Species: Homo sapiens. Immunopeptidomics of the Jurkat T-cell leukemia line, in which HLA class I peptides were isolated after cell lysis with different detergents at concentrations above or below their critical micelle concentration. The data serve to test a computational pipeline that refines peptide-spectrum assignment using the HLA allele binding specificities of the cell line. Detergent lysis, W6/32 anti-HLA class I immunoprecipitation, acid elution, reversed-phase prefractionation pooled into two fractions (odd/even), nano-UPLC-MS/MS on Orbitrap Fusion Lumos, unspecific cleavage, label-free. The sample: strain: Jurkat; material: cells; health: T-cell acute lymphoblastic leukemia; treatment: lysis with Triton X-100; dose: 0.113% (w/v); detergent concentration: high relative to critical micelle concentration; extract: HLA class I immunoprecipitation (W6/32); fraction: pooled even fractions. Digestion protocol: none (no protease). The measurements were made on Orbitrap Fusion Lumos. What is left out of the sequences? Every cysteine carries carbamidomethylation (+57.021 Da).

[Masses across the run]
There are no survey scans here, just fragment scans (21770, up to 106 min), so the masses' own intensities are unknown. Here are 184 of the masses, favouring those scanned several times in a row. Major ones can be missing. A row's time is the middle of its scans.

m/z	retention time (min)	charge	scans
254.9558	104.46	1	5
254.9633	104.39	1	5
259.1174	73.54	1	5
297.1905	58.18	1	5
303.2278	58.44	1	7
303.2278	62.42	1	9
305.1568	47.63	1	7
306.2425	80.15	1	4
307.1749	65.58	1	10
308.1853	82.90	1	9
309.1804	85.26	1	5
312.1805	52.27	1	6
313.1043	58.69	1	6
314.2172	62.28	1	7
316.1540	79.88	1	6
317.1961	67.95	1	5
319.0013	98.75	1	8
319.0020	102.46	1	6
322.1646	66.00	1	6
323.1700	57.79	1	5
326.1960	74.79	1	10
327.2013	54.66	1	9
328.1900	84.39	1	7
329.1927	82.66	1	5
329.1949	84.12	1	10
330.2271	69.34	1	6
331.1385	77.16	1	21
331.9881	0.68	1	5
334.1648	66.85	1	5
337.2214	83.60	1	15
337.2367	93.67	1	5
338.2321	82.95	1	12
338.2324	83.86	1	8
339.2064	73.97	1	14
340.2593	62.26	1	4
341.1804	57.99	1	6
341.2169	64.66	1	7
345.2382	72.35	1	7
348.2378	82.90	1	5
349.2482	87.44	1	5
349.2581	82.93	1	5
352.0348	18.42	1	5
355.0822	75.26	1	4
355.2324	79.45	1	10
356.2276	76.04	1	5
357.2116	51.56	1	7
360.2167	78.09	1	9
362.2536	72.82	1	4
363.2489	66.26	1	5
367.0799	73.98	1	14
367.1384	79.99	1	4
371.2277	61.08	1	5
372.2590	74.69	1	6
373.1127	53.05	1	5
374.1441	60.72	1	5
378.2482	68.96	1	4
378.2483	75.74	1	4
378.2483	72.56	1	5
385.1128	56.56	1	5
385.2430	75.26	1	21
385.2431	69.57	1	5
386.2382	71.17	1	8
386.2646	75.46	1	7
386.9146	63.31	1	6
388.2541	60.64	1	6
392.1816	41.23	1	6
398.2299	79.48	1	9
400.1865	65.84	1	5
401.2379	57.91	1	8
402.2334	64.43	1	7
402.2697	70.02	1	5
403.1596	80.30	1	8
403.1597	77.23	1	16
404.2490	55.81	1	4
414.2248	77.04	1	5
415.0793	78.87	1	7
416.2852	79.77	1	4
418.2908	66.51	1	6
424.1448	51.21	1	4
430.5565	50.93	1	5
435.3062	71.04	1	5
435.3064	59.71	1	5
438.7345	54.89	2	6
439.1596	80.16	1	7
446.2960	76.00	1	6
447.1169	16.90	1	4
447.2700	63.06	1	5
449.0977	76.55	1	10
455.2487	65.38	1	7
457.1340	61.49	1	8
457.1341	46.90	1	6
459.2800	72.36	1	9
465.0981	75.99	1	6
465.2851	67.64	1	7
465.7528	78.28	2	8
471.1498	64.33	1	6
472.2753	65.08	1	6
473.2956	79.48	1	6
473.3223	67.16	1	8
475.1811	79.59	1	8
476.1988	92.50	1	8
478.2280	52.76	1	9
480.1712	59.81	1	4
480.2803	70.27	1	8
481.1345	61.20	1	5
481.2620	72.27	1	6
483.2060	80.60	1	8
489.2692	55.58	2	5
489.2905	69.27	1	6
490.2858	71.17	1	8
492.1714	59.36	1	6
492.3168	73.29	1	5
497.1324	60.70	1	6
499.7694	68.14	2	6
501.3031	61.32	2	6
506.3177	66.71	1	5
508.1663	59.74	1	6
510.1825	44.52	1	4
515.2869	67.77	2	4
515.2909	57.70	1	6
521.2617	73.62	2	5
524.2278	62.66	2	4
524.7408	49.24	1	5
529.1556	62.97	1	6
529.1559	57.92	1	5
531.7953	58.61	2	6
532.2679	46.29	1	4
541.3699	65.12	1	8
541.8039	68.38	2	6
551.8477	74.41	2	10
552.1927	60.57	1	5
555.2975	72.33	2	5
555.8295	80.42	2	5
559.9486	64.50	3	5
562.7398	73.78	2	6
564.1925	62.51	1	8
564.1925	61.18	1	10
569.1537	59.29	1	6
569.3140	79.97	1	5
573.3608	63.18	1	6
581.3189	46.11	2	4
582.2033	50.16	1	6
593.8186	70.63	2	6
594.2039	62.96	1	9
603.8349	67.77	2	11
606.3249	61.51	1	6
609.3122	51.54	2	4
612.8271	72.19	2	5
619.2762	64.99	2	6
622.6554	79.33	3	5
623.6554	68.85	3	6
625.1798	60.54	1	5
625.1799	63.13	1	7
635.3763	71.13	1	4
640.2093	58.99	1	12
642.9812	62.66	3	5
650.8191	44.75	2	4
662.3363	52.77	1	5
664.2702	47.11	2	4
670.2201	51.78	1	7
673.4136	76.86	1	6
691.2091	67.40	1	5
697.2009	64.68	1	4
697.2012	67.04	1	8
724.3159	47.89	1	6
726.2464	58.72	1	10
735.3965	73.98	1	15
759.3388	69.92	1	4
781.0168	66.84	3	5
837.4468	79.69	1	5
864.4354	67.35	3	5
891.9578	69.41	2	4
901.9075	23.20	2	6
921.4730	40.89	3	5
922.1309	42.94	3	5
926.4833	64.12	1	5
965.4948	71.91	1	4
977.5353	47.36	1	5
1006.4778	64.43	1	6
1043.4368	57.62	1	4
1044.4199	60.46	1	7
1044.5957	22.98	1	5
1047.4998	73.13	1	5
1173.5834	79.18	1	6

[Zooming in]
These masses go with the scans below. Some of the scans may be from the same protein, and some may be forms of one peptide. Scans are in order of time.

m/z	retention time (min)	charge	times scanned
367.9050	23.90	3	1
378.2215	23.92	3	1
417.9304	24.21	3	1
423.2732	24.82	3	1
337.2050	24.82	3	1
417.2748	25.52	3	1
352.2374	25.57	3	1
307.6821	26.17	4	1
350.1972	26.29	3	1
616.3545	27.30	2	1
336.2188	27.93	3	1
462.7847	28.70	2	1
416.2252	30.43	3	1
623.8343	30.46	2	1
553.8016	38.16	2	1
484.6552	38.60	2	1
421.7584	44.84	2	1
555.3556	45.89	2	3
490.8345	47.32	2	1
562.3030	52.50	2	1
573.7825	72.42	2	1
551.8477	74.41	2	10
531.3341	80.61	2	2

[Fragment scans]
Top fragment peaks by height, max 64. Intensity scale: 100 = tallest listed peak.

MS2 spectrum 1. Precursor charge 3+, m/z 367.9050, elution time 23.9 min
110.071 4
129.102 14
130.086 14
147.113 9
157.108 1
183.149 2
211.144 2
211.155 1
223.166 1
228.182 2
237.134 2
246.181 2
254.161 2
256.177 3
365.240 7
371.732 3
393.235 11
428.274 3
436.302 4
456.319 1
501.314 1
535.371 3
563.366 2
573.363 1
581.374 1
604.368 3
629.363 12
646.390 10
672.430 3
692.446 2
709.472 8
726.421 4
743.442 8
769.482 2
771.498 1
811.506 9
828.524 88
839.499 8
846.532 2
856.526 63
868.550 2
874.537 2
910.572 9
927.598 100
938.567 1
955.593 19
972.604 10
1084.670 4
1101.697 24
Ranked matches: {"RVHPRPLVK": "99%"}
Source protein: Zinc finger protein 200 (ZNF200, P98182)
Interpreted peaks: Imm-H = 110.071; y1-H2O+ = 129.102; y1-NH3+ = 130.086; y1+ = 147.113; a2+ = 228.182; b4-NH3++ = 237.134; y2+ = 246.181; b2+ = 256.177; a3+ = 365.240; b3+ = 393.235; y4+ = 456.319; internal-PRPLV = 563.366; b5-NH3+ = 629.363; b5+ = 646.390; y6-NH3+ = 692.446; y6+ = 709.472; b6-NH3+ = 726.421; b6+ = 743.442; b7-NH3+ = 839.499; y7+ = 846.532; b7+ = 856.526; a8+ = 927.598; b8-NH3+ = 938.567; b8+ = 955.593; parent+ = 1101.697

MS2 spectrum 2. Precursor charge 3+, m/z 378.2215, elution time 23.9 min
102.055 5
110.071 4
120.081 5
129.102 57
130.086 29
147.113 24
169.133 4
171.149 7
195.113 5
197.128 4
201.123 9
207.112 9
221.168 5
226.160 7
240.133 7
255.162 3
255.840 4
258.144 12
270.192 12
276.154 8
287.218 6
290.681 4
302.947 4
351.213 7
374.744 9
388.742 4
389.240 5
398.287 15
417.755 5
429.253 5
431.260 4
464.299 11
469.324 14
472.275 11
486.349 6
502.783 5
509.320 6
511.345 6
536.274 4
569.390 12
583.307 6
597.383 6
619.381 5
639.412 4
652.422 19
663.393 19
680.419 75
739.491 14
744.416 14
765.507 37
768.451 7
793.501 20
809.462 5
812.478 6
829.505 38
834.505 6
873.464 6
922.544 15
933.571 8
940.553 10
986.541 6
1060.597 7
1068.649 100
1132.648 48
Ranked matches: {"RLKAQM(+15.99)IEK": "99%"}
Source protein: Spectrin alpha chain, non-erythrocytic 1 (SPTAN1, Q13813)
Interpreted peaks: Imm-E = 102.055; y1-H2O+ = 129.102; y1-NH3+ = 130.086; y1+ = 147.113; b4-H2O++ = 226.160; y2-H2O+ = 258.144; b2+ = 270.192; y2+ = 276.154; b5-NH3++ = 290.681; y3+ = 389.240; b3+ = 398.287; b7++ = 429.253; b4+ = 469.324; y4-CH4SO+ = 472.275; y4+ = 536.274; a5+ = 569.390; b5+ = 597.383; b6-CH4SO+ = 680.419; b6+ = 744.416; b7-CH4SO+ = 793.501; b8-CH4SO+ = 922.544; b8+ = 986.541; parent+ = 1132.648

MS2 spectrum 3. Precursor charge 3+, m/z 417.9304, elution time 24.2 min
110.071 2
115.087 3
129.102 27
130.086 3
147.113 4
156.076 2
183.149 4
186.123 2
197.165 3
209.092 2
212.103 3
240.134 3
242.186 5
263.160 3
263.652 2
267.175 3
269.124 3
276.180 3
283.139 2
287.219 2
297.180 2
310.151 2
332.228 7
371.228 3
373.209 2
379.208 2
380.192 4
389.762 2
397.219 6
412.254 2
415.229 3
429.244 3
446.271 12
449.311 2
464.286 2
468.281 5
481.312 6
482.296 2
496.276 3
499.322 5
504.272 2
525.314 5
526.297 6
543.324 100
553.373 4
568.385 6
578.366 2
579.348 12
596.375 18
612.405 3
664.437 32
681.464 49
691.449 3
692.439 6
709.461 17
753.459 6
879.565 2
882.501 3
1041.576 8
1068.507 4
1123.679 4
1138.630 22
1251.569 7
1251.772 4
Ranked matches: {"KLKEPLPNGKK": "99%"}
Source protein: Lysine-specific demethylase 5B (KDM5B, Q9UGL1)
Interpreted peaks: y1-H2O+ = 129.102; y1-NH3+ = 130.086; y1+ = 147.113; internal-GK = 186.123; internal-PN = 212.103; b2+ = 242.186; y5-NH3++ = 263.652; internal-PNG = 269.124; y3+ = 332.228; internal-LKE = 371.228; internal-PNGK = 397.219; parent-NH3+++ = 412.254; y4-NH3+ = 429.244; y4+ = 446.271; internal-LKEP = 468.281; b4-H2O+ = 481.312; b4-NH3+ = 482.296; b4+ = 499.322; y5-NH3+ = 526.297; y5+ = 543.324; b5-H2O+ = 578.366; b5-NH3+ = 579.348; b5+ = 596.375; a6+ = 681.464; b6-H2O+ = 691.449; b6-NH3+ = 692.439; b6+ = 709.461; y7+ = 753.459; y8+ = 882.501; y10+ = 1123.679; parent+ = 1251.772

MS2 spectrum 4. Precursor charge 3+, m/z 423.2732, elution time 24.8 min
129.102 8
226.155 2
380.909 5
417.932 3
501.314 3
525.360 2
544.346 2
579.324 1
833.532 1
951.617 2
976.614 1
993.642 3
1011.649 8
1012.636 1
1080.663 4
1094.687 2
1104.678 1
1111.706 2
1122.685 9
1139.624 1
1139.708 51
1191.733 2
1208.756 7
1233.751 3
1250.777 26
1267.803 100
Ranked matches: {"RVLRQALRQK": "90%"}
Source protein: Protein DGCR6L (DGCR6L, Q9BY27) (or a close relative)
Interpreted peaks: y1-H2O+ = 129.102; b4+ = 525.360; b8-NH3+ = 976.614; b8+ = 993.642; y8+ = 1012.636; y9-NH3+ = 1094.687; b9-NH3+ = 1104.678; y9+ = 1111.706; parent+ = 1267.803

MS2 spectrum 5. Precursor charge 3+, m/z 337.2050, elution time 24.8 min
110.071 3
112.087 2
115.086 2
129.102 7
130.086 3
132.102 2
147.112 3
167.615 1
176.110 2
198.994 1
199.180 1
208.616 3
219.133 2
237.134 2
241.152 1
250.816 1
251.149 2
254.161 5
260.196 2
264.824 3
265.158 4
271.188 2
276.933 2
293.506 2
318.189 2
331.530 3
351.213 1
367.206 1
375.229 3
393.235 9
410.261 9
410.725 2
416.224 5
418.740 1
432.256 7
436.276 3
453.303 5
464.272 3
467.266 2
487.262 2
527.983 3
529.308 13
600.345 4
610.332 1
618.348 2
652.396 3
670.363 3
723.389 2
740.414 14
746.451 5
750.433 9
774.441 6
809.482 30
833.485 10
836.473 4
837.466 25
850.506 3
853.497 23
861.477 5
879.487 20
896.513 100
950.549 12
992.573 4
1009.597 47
Ranked matches: {"RPRARPGSL": "60%", "RPRAPRGSL": "35%"}
The peaks leave doubt about the order of one residue pair.
Source protein: Protocadherin gamma-C4 (PCDHGC4, Q9Y5F7), if the peptide is right
Interpreted peaks under the best match: Imm-R-NH3 = 112.087; y1+ = 132.102; y2+ = 219.133; b2-NH3+ = 237.134; b4++ = 241.152; b2+ = 254.161; y5++ = 265.158; parent-NH3+++ = 331.530; b3-NH3+ = 393.235; b3+ = 410.261; y8-NH3++ = 418.740; b4-NH3+ = 464.272; y5+ = 529.308; y6+ = 600.345; b7-NH3+ = 774.441; y8-NH3+ = 836.473; y8+ = 853.497; b8-NH3+ = 861.477; parent+ = 1009.597

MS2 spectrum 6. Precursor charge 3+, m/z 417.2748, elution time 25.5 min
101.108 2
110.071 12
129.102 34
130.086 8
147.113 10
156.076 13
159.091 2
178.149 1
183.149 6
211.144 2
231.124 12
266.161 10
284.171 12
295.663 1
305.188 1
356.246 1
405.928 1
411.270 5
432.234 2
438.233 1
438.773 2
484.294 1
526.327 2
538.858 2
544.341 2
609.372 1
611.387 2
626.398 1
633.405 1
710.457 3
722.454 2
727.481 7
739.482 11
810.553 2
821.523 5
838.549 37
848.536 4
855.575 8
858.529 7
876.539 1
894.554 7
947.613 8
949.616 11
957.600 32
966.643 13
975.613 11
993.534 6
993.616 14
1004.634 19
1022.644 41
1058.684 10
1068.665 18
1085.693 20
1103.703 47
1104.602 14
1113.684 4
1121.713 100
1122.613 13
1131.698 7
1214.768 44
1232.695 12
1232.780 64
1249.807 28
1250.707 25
Ranked matches: {"KVLRELVKHK": "99%"}
Source protein: Serine/threonine-protein kinase RIO2 (RIOK2, Q9BVS4)
Interpreted peaks: a1+ = 101.108; Imm-H = 110.071; y1-H2O+ = 129.102; y1-NH3+ = 130.086; y1+ = 147.113; b2-NH3+ = 211.144; y2-H2O+ = 266.161; y2+ = 284.171; b5-NH3++ = 305.188; parent-H2O+++ = 411.270; b5-NH3+ = 609.372; b5+ = 626.398; b6-NH3+ = 722.454; b6+ = 739.482; a7+ = 810.553; b7-NH3+ = 821.523; b7+ = 838.549; b8-NH3+ = 949.616; b8+ = 966.643; y8-H2O+ = 1004.634; y8+ = 1022.644; b9-H2O+ = 1085.693; b9+ = 1103.703; y9+ = 1121.713; parent+ = 1249.807

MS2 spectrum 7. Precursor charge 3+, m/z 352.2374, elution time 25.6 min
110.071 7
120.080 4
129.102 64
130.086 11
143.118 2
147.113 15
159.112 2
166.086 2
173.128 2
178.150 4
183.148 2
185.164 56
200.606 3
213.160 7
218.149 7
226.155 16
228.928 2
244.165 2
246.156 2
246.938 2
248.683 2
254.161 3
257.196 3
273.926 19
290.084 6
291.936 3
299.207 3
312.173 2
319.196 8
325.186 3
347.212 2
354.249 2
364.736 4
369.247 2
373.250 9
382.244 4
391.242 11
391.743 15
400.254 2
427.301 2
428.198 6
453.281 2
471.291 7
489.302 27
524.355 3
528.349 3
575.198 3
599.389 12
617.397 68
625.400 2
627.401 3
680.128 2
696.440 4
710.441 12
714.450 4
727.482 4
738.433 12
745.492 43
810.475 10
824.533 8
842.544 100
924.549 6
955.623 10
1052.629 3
Ranked matches: {"VLPKKGLTAK": "99%"}
Source protein: Protein LTV1 homolog (LTV1, Q96GA3)
Interpreted peaks: y1-H2O+ = 129.102; y1-NH3+ = 130.086; y1+ = 147.113; a2+ = 185.164; b2+ = 213.160; y2+ = 218.149; internal-PK = 226.155; internal-KK = 257.196; internal-KGL = 299.207; y3+ = 319.196; internal-PKK = 354.249; y7-NH3++ = 364.736; y7++ = 373.250; internal-KGLT = 400.254; internal-KKGL = 427.301; y5-H2O+ = 471.291; y5+ = 489.302; internal-PKKGL = 524.355; y6-H2O+ = 599.389; y6+ = 617.397; internal-PKKGLT = 625.400; y7-H2O+ = 727.482; y7+ = 745.492; y8-H2O+ = 824.533; y8+ = 842.544; y9+ = 955.623

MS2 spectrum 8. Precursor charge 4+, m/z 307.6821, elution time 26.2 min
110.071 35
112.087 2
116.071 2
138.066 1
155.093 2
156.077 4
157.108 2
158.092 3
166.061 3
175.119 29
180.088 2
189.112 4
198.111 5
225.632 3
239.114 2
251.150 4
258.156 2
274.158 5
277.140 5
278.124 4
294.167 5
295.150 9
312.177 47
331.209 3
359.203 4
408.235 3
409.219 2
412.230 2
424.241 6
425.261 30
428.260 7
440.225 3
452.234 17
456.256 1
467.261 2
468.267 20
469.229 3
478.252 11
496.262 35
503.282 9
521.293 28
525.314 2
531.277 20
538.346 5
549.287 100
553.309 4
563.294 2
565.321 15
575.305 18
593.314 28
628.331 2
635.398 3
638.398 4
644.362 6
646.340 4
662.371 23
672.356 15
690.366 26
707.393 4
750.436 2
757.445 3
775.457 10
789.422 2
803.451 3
Ranked matches: {"HTRTPPIIHR": "99%"}
Source protein: Serine/threonine-protein kinase WNK3 (WNK3, Q9BYP7) (or a close relative)
Interpreted peaks: Imm-H = 110.071; Imm-R-NH3 = 112.087; y1-H2O+ = 157.108; y1-NH3+ = 158.092; y1+ = 175.119; b3++ = 198.111; b2+ = 239.114; internal-IH = 251.150; internal-TR = 258.156; y2-H2O+ = 294.167; y2-NH3+ = 295.150; y2+ = 312.177; internal-TRT = 359.203; y3-NH3+ = 408.235; y3+ = 425.261; internal-TRTP = 456.256; a4+ = 468.267; b4-H2O+ = 478.252; b4+ = 496.262; y4+ = 538.346; a5+ = 565.321; b5-H2O+ = 575.305; b5+ = 593.314; y5+ = 635.398; a6+ = 662.371; b6-H2O+ = 672.356; b6+ = 690.366; a7+ = 775.457; b7+ = 803.451

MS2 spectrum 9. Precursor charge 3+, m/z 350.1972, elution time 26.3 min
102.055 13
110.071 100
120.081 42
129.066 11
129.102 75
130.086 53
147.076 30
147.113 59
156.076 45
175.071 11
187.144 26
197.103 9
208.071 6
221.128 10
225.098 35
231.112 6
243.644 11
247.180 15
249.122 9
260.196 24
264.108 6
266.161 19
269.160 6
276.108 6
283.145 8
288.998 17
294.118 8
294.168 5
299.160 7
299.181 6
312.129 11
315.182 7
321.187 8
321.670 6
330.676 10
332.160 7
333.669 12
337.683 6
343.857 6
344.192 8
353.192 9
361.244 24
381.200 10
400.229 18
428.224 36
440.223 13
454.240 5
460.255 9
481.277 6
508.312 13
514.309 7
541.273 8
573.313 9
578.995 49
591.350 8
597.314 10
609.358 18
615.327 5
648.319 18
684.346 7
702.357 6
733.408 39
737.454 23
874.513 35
Ranked matches: {"SSHKTFTIK": "99%"}
Source protein: Ribosomal protein eL39-like 2 (RPL39L, Q96EH5)
Interpreted peaks: Imm-H = 110.071; Imm-F = 120.081; y1-H2O+ = 129.102; y1-NH3+ = 130.086; a2+ = 147.076; y1+ = 147.113; b2+ = 175.071; internal-SH-CO = 197.103; internal-TF-CO = 221.128; internal-SH = 225.098; internal-TF-H2O = 231.112; internal-TF = 249.122; y2+ = 260.196; internal-HK = 266.161; b3-H2O+ = 294.118; b3+ = 312.129; y8+++ = 321.187; parent-H2O+++ = 344.192; internal-SHK = 353.192; y3+ = 361.244; b4+ = 440.223; internal-SHKT = 454.240; y8++ = 481.277; y4+ = 508.312; b5+ = 541.273; y5-H2O+ = 591.350; y5+ = 609.358; y6+ = 737.454; y7+ = 874.513

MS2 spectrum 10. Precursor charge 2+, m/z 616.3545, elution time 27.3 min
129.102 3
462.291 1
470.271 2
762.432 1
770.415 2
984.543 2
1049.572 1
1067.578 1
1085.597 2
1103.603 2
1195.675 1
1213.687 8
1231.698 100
Ranked matches: {"RVVDGKDLTTK": "90%"}
Source protein: Fanconi anemia group D2 protein (FANCD2, Q9BXW9)
Interpreted peaks: y1-H2O+ = 129.102; y4+ = 462.291; b4+ = 470.271; y7+ = 762.432; b7+ = 770.415; b9+ = 984.543; b10-H2O+ = 1067.578; b10+ = 1085.597; parent+ = 1231.698

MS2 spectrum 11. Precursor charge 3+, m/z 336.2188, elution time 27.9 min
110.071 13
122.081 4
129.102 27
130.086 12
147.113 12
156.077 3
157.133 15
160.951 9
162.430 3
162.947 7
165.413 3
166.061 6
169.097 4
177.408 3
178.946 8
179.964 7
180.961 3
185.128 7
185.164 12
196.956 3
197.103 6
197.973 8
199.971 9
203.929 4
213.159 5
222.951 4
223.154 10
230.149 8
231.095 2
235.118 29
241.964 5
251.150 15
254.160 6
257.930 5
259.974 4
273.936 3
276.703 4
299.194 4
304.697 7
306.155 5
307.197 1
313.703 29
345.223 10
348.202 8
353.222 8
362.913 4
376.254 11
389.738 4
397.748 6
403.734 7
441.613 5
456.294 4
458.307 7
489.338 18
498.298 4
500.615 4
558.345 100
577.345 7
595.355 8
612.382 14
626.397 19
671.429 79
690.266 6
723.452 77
Ranked matches: {"VLAPHLTKK": "99%"}
Source protein: Unconventional myosin-XVIIIa (MYO18A, Q92614)
Interpreted peaks: Imm-H = 110.071; y1-H2O+ = 129.102; y1-NH3+ = 130.086; y1+ = 147.113; a2+ = 185.164; b2+ = 213.159; y5-H2O++ = 304.697; internal-APH = 306.155; b6-H2O++ = 307.197; y5++ = 313.703; internal-PHL = 348.202; y6-H2O++ = 353.222; y3+ = 376.254; y7++ = 397.748; y4+ = 489.338; internal-PHLTK = 577.345; y5+ = 626.397; y6+ = 723.452

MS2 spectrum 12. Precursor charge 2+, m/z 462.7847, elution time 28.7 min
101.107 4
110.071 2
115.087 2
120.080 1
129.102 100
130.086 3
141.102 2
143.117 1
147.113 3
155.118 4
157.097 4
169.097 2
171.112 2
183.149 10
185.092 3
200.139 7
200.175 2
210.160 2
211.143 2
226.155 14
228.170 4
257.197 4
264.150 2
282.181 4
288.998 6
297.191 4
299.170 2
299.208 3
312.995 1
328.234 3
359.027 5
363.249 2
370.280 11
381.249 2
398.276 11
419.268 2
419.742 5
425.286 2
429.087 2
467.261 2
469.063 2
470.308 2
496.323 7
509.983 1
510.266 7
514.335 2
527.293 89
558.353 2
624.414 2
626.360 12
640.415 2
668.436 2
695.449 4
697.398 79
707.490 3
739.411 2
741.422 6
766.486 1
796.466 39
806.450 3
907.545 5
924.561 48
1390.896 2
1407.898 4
Ranked matches: {"KVAVPGPTR": "99%"}
Source protein: Proline/serine-rich coiled-coil protein 1 (PSRC1, Q6PGN9)
Interpreted peaks: a1+ = 101.107; internal-VA-CO = 143.117; internal-VA = 171.112; a2+ = 200.175; b2-H2O+ = 210.160; b2-NH3+ = 211.143; b2+ = 228.170; y5++ = 264.150; b3-NH3+ = 282.181; b3+ = 299.208; a4+ = 370.280; b4-NH3+ = 381.249; b4+ = 398.276; y5-NH3+ = 510.266; y5+ = 527.293; y6+ = 626.360; y7+ = 697.398; y8+ = 796.466; parent+ = 924.561

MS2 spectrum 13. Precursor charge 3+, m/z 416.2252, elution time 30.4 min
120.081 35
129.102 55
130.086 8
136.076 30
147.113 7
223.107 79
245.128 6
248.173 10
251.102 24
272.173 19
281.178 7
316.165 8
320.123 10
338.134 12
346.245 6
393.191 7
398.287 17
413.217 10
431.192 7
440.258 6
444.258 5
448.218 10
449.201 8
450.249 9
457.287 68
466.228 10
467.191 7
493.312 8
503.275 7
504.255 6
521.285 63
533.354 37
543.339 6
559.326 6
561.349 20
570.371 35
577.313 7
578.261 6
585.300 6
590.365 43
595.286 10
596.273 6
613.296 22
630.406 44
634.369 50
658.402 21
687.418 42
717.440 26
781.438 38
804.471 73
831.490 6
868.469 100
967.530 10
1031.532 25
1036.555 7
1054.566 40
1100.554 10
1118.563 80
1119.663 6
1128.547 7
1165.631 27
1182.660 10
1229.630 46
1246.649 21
Ranked matches: {"KSYSFIARM(+15.99)K": "99%"}
Source protein: Calcium homeostasis endoplasmic reticulum protein (CHERP, Q8IWX8)
Interpreted peaks: Imm-F = 120.081; y1-H2O+ = 129.102; y1-NH3+ = 130.086; Imm-Y = 136.076; y1+ = 147.113; internal-SYS-H2O = 320.123; internal-SYS = 338.134; b4-H2O+ = 448.218; b4-NH3+ = 449.201; y3+ = 450.249; y4-CH4SO+ = 457.287; b4+ = 466.228; y4-H2O+ = 503.275; y4-NH3+ = 504.255; y4+ = 521.285; y5-CH4SO+ = 570.371; a5+ = 585.300; b5-H2O+ = 595.286; b5-NH3+ = 596.273; b5+ = 613.296; y5+ = 634.369; y6-CH4SO+ = 717.440; y6+ = 781.438; y7-CH4SO+ = 804.471; y7+ = 868.469; y8-CH4SO+ = 967.530; y8+ = 1031.532; b9-CH4SO+ = 1036.555; y9-CH4SO+ = 1054.566; b9+ = 1100.554; y9+ = 1118.563
Apparently also in the isolation window: RLKYPPFAKK/3 at m/z 416.59, with y3+ = 346.245; b3+ = 398.287; y4+ = 493.312; b4+ = 561.349; y5+ = 590.365; b5+ = 658.402; y6+ = 687.418

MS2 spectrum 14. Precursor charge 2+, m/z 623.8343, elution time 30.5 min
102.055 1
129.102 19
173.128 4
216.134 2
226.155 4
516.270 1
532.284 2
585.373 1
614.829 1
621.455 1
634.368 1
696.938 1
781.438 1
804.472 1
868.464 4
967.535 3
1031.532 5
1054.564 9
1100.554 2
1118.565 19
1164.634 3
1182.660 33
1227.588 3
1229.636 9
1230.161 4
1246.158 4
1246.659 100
Same neutral mass as scan 13, at another charge and at about the same time. Shared peaks include scan 13's b9+, y5+, y6+, y7+, y8+ and y9+.
Ranked matches: {"KSYSFIARM(+15.99)K": "99%"}
Source protein: Calcium homeostasis endoplasmic reticulum protein (CHERP, Q8IWX8)
Interpreted peaks: y1-H2O+ = 129.102; b2+ = 216.134; y8++ = 516.270; parent-H2O++ = 614.829; y5+ = 634.368; y6+ = 781.438; y7-CH4SO+ = 804.472; y7+ = 868.464; y8-CH4SO+ = 967.535; y8+ = 1031.532; y9-CH4SO+ = 1054.564; b9+ = 1100.554; y9+ = 1118.565; parent+ = 1246.659

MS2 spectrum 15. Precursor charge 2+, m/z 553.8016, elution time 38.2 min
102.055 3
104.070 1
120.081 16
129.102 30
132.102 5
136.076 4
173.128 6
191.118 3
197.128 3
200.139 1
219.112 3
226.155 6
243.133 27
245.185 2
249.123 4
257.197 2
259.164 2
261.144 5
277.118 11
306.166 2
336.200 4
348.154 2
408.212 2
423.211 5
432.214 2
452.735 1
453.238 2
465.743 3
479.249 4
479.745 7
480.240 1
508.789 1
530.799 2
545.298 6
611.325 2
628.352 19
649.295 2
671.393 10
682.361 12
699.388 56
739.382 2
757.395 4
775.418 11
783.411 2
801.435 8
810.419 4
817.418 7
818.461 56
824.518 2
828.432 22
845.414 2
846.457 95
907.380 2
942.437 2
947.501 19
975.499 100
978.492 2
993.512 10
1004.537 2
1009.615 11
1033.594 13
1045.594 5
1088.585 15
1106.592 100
Ranked matches: {"KRASGQAFEL": "99%"}
Source protein: Stathmin (STMN1, P16949) (or a close relative)
Interpreted peaks: Imm-E = 102.055; Imm-F = 120.081; y1+ = 132.102; internal-AF-CO = 191.118; internal-AF = 219.112; y2-H2O+ = 243.133; internal-FE-CO = 249.123; y2+ = 261.144; internal-FE = 277.118; b6-NH3++ = 306.166; internal-AFE = 348.154; y3+ = 408.212; y4+ = 479.249; b6-NH3+ = 611.325; b6+ = 628.352; a7+ = 671.393; b7-NH3+ = 682.361; b7+ = 699.388; a8+ = 818.461; b8+ = 846.457; a9+ = 947.501; b9+ = 975.499; y9+ = 978.492; parent+ = 1106.592

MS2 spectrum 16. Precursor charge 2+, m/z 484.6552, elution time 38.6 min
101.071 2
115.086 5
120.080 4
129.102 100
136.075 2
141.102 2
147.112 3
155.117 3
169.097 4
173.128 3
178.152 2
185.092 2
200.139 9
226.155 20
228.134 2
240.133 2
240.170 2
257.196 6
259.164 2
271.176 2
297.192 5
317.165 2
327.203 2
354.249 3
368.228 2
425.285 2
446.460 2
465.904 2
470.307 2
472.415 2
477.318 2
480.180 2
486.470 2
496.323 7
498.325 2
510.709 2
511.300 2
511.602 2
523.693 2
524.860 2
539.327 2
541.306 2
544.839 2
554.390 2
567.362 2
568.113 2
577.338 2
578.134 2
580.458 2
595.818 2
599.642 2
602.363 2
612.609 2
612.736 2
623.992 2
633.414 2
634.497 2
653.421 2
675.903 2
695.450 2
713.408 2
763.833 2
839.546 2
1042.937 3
Ranked matches: not identified

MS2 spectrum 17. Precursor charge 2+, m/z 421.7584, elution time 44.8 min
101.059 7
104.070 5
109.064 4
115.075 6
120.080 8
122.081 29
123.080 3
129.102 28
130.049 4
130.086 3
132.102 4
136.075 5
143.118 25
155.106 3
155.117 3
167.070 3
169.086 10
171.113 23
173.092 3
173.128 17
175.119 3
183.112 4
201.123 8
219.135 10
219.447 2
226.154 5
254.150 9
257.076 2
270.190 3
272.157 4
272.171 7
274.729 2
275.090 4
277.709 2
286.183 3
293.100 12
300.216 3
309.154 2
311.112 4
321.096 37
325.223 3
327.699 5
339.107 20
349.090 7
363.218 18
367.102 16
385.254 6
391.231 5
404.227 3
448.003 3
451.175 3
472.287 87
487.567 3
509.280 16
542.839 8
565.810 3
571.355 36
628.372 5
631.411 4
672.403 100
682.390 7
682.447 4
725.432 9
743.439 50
Ranked matches: {"VATVSLPR": "98%"}
Source protein: Trypsin (P00761, Sus scrofa), a common contaminant
Interpreted peaks: a2+ = 143.118; b2+ = 171.113; internal-AT = 173.092; internal-TV-CO = 173.128; y1+ = 175.119; internal-TV-H2O = 183.112; internal-TV = 201.123; b3-H2O+ = 254.150; b3+ = 272.157; y2+ = 272.171; y5++ = 286.183; y6-H2O++ = 327.699; y7-H2O++ = 363.218; y3+ = 385.254; y4+ = 472.287; y6+ = 672.403; y7-H2O+ = 725.432; y7+ = 743.439

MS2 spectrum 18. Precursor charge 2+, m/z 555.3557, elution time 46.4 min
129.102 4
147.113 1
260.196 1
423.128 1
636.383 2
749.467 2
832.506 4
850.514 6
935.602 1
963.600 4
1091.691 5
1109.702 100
Ranked matches: {"RLPPATLTLK": "90%"}
Source protein: LYR motif-containing protein 2 (LYRM2, Q9NU23)
Interpreted peaks: y1-H2O+ = 129.102; y1+ = 147.113; y2+ = 260.196; b6+ = 636.383; b7+ = 749.467; b8-H2O+ = 832.506; b8+ = 850.514; a9+ = 935.602; b9+ = 963.600; parent+ = 1109.702

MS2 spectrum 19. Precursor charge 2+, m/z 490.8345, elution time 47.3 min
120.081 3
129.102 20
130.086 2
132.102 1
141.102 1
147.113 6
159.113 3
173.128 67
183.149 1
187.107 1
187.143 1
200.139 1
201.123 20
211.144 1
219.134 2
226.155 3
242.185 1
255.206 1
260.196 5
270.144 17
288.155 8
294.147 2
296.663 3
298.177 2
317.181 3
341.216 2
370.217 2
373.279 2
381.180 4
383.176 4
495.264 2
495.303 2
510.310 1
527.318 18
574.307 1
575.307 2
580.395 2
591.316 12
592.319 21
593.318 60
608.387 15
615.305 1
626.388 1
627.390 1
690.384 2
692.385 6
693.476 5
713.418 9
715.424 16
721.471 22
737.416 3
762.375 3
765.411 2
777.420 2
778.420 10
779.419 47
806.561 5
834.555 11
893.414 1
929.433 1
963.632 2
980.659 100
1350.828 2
Ranked matches: none found

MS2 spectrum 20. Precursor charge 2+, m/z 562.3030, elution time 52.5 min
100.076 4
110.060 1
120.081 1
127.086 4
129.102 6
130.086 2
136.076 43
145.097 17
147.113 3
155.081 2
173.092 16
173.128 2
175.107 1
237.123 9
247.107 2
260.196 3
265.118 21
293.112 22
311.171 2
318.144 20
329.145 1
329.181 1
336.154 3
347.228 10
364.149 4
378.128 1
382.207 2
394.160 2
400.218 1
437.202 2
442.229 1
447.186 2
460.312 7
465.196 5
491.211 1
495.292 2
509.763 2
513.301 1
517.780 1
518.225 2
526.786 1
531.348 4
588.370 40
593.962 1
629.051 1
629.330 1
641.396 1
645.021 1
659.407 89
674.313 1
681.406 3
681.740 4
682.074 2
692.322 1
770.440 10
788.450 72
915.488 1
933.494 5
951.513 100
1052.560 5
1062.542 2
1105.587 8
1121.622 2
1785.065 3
Ranked matches: {"ATYEAGALSLK": "99%"}
Source protein: Alsin (ALS2, Q96Q42)
Interpreted peaks: y1-H2O+ = 129.102; y1-NH3+ = 130.086; Imm-Y = 136.076; a2+ = 145.097; y1+ = 147.113; b2-H2O+ = 155.081; b2+ = 173.092; internal-TY-CO = 237.123; internal-TY-H2O = 247.107; y2+ = 260.196; internal-TY = 265.118; internal-YE = 293.112; b3-H2O+ = 318.144; internal-EAGA = 329.145; internal-GALS = 329.181; b3+ = 336.154; y3+ = 347.228; internal-YEA = 364.149; internal-TYE = 394.160; a4+ = 437.202; b4-H2O+ = 447.186; y4+ = 460.312; b4+ = 465.196; y10-H2O++ = 517.780; b5-H2O+ = 518.225; y10++ = 526.786; y5+ = 531.348; y6+ = 588.370; y7-H2O+ = 641.396; y7+ = 659.407; y8-H2O+ = 770.440; y8+ = 788.450; y9-H2O+ = 933.494; y9+ = 951.513; y10+ = 1052.560

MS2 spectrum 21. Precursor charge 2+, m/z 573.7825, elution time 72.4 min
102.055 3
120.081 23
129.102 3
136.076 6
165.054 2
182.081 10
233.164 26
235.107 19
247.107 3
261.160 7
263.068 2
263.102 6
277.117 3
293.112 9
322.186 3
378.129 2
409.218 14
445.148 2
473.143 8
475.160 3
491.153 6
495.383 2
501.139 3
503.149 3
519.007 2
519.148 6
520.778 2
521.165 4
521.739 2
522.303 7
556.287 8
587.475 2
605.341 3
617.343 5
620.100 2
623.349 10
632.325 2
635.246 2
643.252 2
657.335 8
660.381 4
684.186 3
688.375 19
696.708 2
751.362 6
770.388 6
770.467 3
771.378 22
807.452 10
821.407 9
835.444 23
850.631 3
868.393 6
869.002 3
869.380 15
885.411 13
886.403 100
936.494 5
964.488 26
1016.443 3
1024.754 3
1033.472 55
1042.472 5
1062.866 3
Ranked matches: {"IFDNTFSRF": "99%"}
Source protein: FYVE and coiled-coil domain-containing protein 1 (FYCO1, Q9BQS8)
Interpreted peaks: Imm-F = 120.081; a2+ = 233.164; internal-FS = 235.107; b2+ = 261.160; y2+ = 322.186; y3+ = 409.218; y4+ = 556.287; y5+ = 657.335; y6+ = 771.378; y7-H2O+ = 868.393; y7-NH3+ = 869.380; y7+ = 886.403; y8-NH3+ = 1016.443; y8+ = 1033.472
Apparently also in the isolation window: DFDM(+15.99)TLSRF/2 at m/z 574.26, with b2+ = 263.102; b3+ = 378.129; y4+ = 522.303; y5+ = 623.349; y6+ = 770.388; y7+ = 885.411

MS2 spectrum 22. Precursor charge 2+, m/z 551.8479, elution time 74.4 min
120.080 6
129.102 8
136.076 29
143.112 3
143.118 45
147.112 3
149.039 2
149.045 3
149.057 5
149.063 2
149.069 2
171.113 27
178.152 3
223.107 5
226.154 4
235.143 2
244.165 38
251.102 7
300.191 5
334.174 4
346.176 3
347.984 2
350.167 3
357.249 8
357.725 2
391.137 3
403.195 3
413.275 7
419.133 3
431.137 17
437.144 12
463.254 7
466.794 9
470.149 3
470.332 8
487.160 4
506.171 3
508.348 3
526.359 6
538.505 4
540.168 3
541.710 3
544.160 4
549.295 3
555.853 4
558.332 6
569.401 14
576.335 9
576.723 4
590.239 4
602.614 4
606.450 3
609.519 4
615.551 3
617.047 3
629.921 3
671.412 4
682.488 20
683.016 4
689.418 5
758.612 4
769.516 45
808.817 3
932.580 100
Ranked matches: {"AVYSLVLIPK": "99%"}
Source protein: Stearoyl-CoA desaturase 5 (SCD5, Q86SK9)
Interpreted peaks: y1-H2O+ = 129.102; Imm-Y = 136.076; a2+ = 143.118; y1+ = 147.112; b2+ = 171.113; internal-YS-CO = 223.107; y2-H2O+ = 226.154; y2+ = 244.165; internal-YS = 251.102; internal-SLV = 300.191; b3+ = 334.174; internal-VYS = 350.167; y3+ = 357.249; b4-H2O+ = 403.195; internal-SLVL = 413.275; internal-VYSL = 463.254; y8++ = 466.794; y4+ = 470.332; y5+ = 569.401; y6+ = 682.488; y7+ = 769.516; y8+ = 932.580

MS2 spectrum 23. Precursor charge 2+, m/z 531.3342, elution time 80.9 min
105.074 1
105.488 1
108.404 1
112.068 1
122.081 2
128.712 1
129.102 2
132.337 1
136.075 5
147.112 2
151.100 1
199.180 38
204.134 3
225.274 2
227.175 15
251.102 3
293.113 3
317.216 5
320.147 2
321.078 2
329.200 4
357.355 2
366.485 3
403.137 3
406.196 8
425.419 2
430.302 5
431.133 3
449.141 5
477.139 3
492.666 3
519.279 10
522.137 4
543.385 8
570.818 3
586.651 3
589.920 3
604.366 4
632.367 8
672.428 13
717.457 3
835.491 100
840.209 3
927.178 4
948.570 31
Ranked matches: {"ILYEILLGK": "99%"}
Source protein: M1-specific T cell receptor beta chain (TRB, P0DSE2) (or a close relative)
Interpreted peaks: y1-H2O+ = 129.102; Imm-Y = 136.075; y1+ = 147.112; a2+ = 199.180; y2+ = 204.134; b2+ = 227.175; internal-YE = 293.113; y3+ = 317.216; internal-LYE = 406.196; y4+ = 430.302; b4+ = 519.279; y5+ = 543.385; a5+ = 604.366; b5+ = 632.367; y6+ = 672.428; y7+ = 835.491; y8+ = 948.570

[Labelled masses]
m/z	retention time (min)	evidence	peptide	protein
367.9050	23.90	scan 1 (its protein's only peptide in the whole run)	RVHPRPLVK	ZNF200 (rests on one peptide)
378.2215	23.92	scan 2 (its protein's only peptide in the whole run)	RLKAQM(+15.99)IEK	SPTAN1 (rests on one peptide)
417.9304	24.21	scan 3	KLKEPLPNGKK	KDM5B
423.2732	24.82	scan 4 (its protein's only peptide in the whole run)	RVLRQALRQK	DGCR6L (or a close relative) (rests on one peptide)
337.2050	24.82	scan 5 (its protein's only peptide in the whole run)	RPRARPGSL (uncertain)	PCDHGC4, if the peptide is right (rests on one peptide)
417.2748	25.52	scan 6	KVLRELVKHK	RIOK2
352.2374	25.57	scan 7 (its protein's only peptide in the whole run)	VLPKKGLTAK	LTV1 (rests on one peptide)
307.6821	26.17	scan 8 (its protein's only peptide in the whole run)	HTRTPPIIHR	WNK3 (or a close relative) (rests on one peptide)
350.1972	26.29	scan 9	SSHKTFTIK	RPL39L
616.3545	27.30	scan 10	RVVDGKDLTTK	FANCD2
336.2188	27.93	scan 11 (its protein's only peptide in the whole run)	VLAPHLTKK	MYO18A (rests on one peptide)
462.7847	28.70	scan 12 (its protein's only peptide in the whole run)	KVAVPGPTR	PSRC1 (rests on one peptide)
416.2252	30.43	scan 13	KSYSFIARM(+15.99)K	CHERP
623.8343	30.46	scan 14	KSYSFIARM(+15.99)K	CHERP
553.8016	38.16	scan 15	KRASGQAFEL	STMN1 (or a close relative)
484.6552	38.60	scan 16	unknown	-
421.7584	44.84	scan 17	VATVSLPR	Trypsin (P00761) of Sus scrofa, a contaminant
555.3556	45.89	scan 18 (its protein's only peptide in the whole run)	RLPPATLTLK	LYRM2 (rests on one peptide)
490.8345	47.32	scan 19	unknown	-
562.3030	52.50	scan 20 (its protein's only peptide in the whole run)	ATYEAGALSLK	ALS2 (rests on one peptide)
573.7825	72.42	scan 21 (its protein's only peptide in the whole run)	IFDNTFSRF	FYCO1 (rests on one peptide)
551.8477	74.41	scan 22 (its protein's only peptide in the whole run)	AVYSLVLIPK	SCD5 (rests on one peptide)
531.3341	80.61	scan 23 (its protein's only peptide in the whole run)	ILYEILLGK	TRB (or a close relative) (rests on one peptide)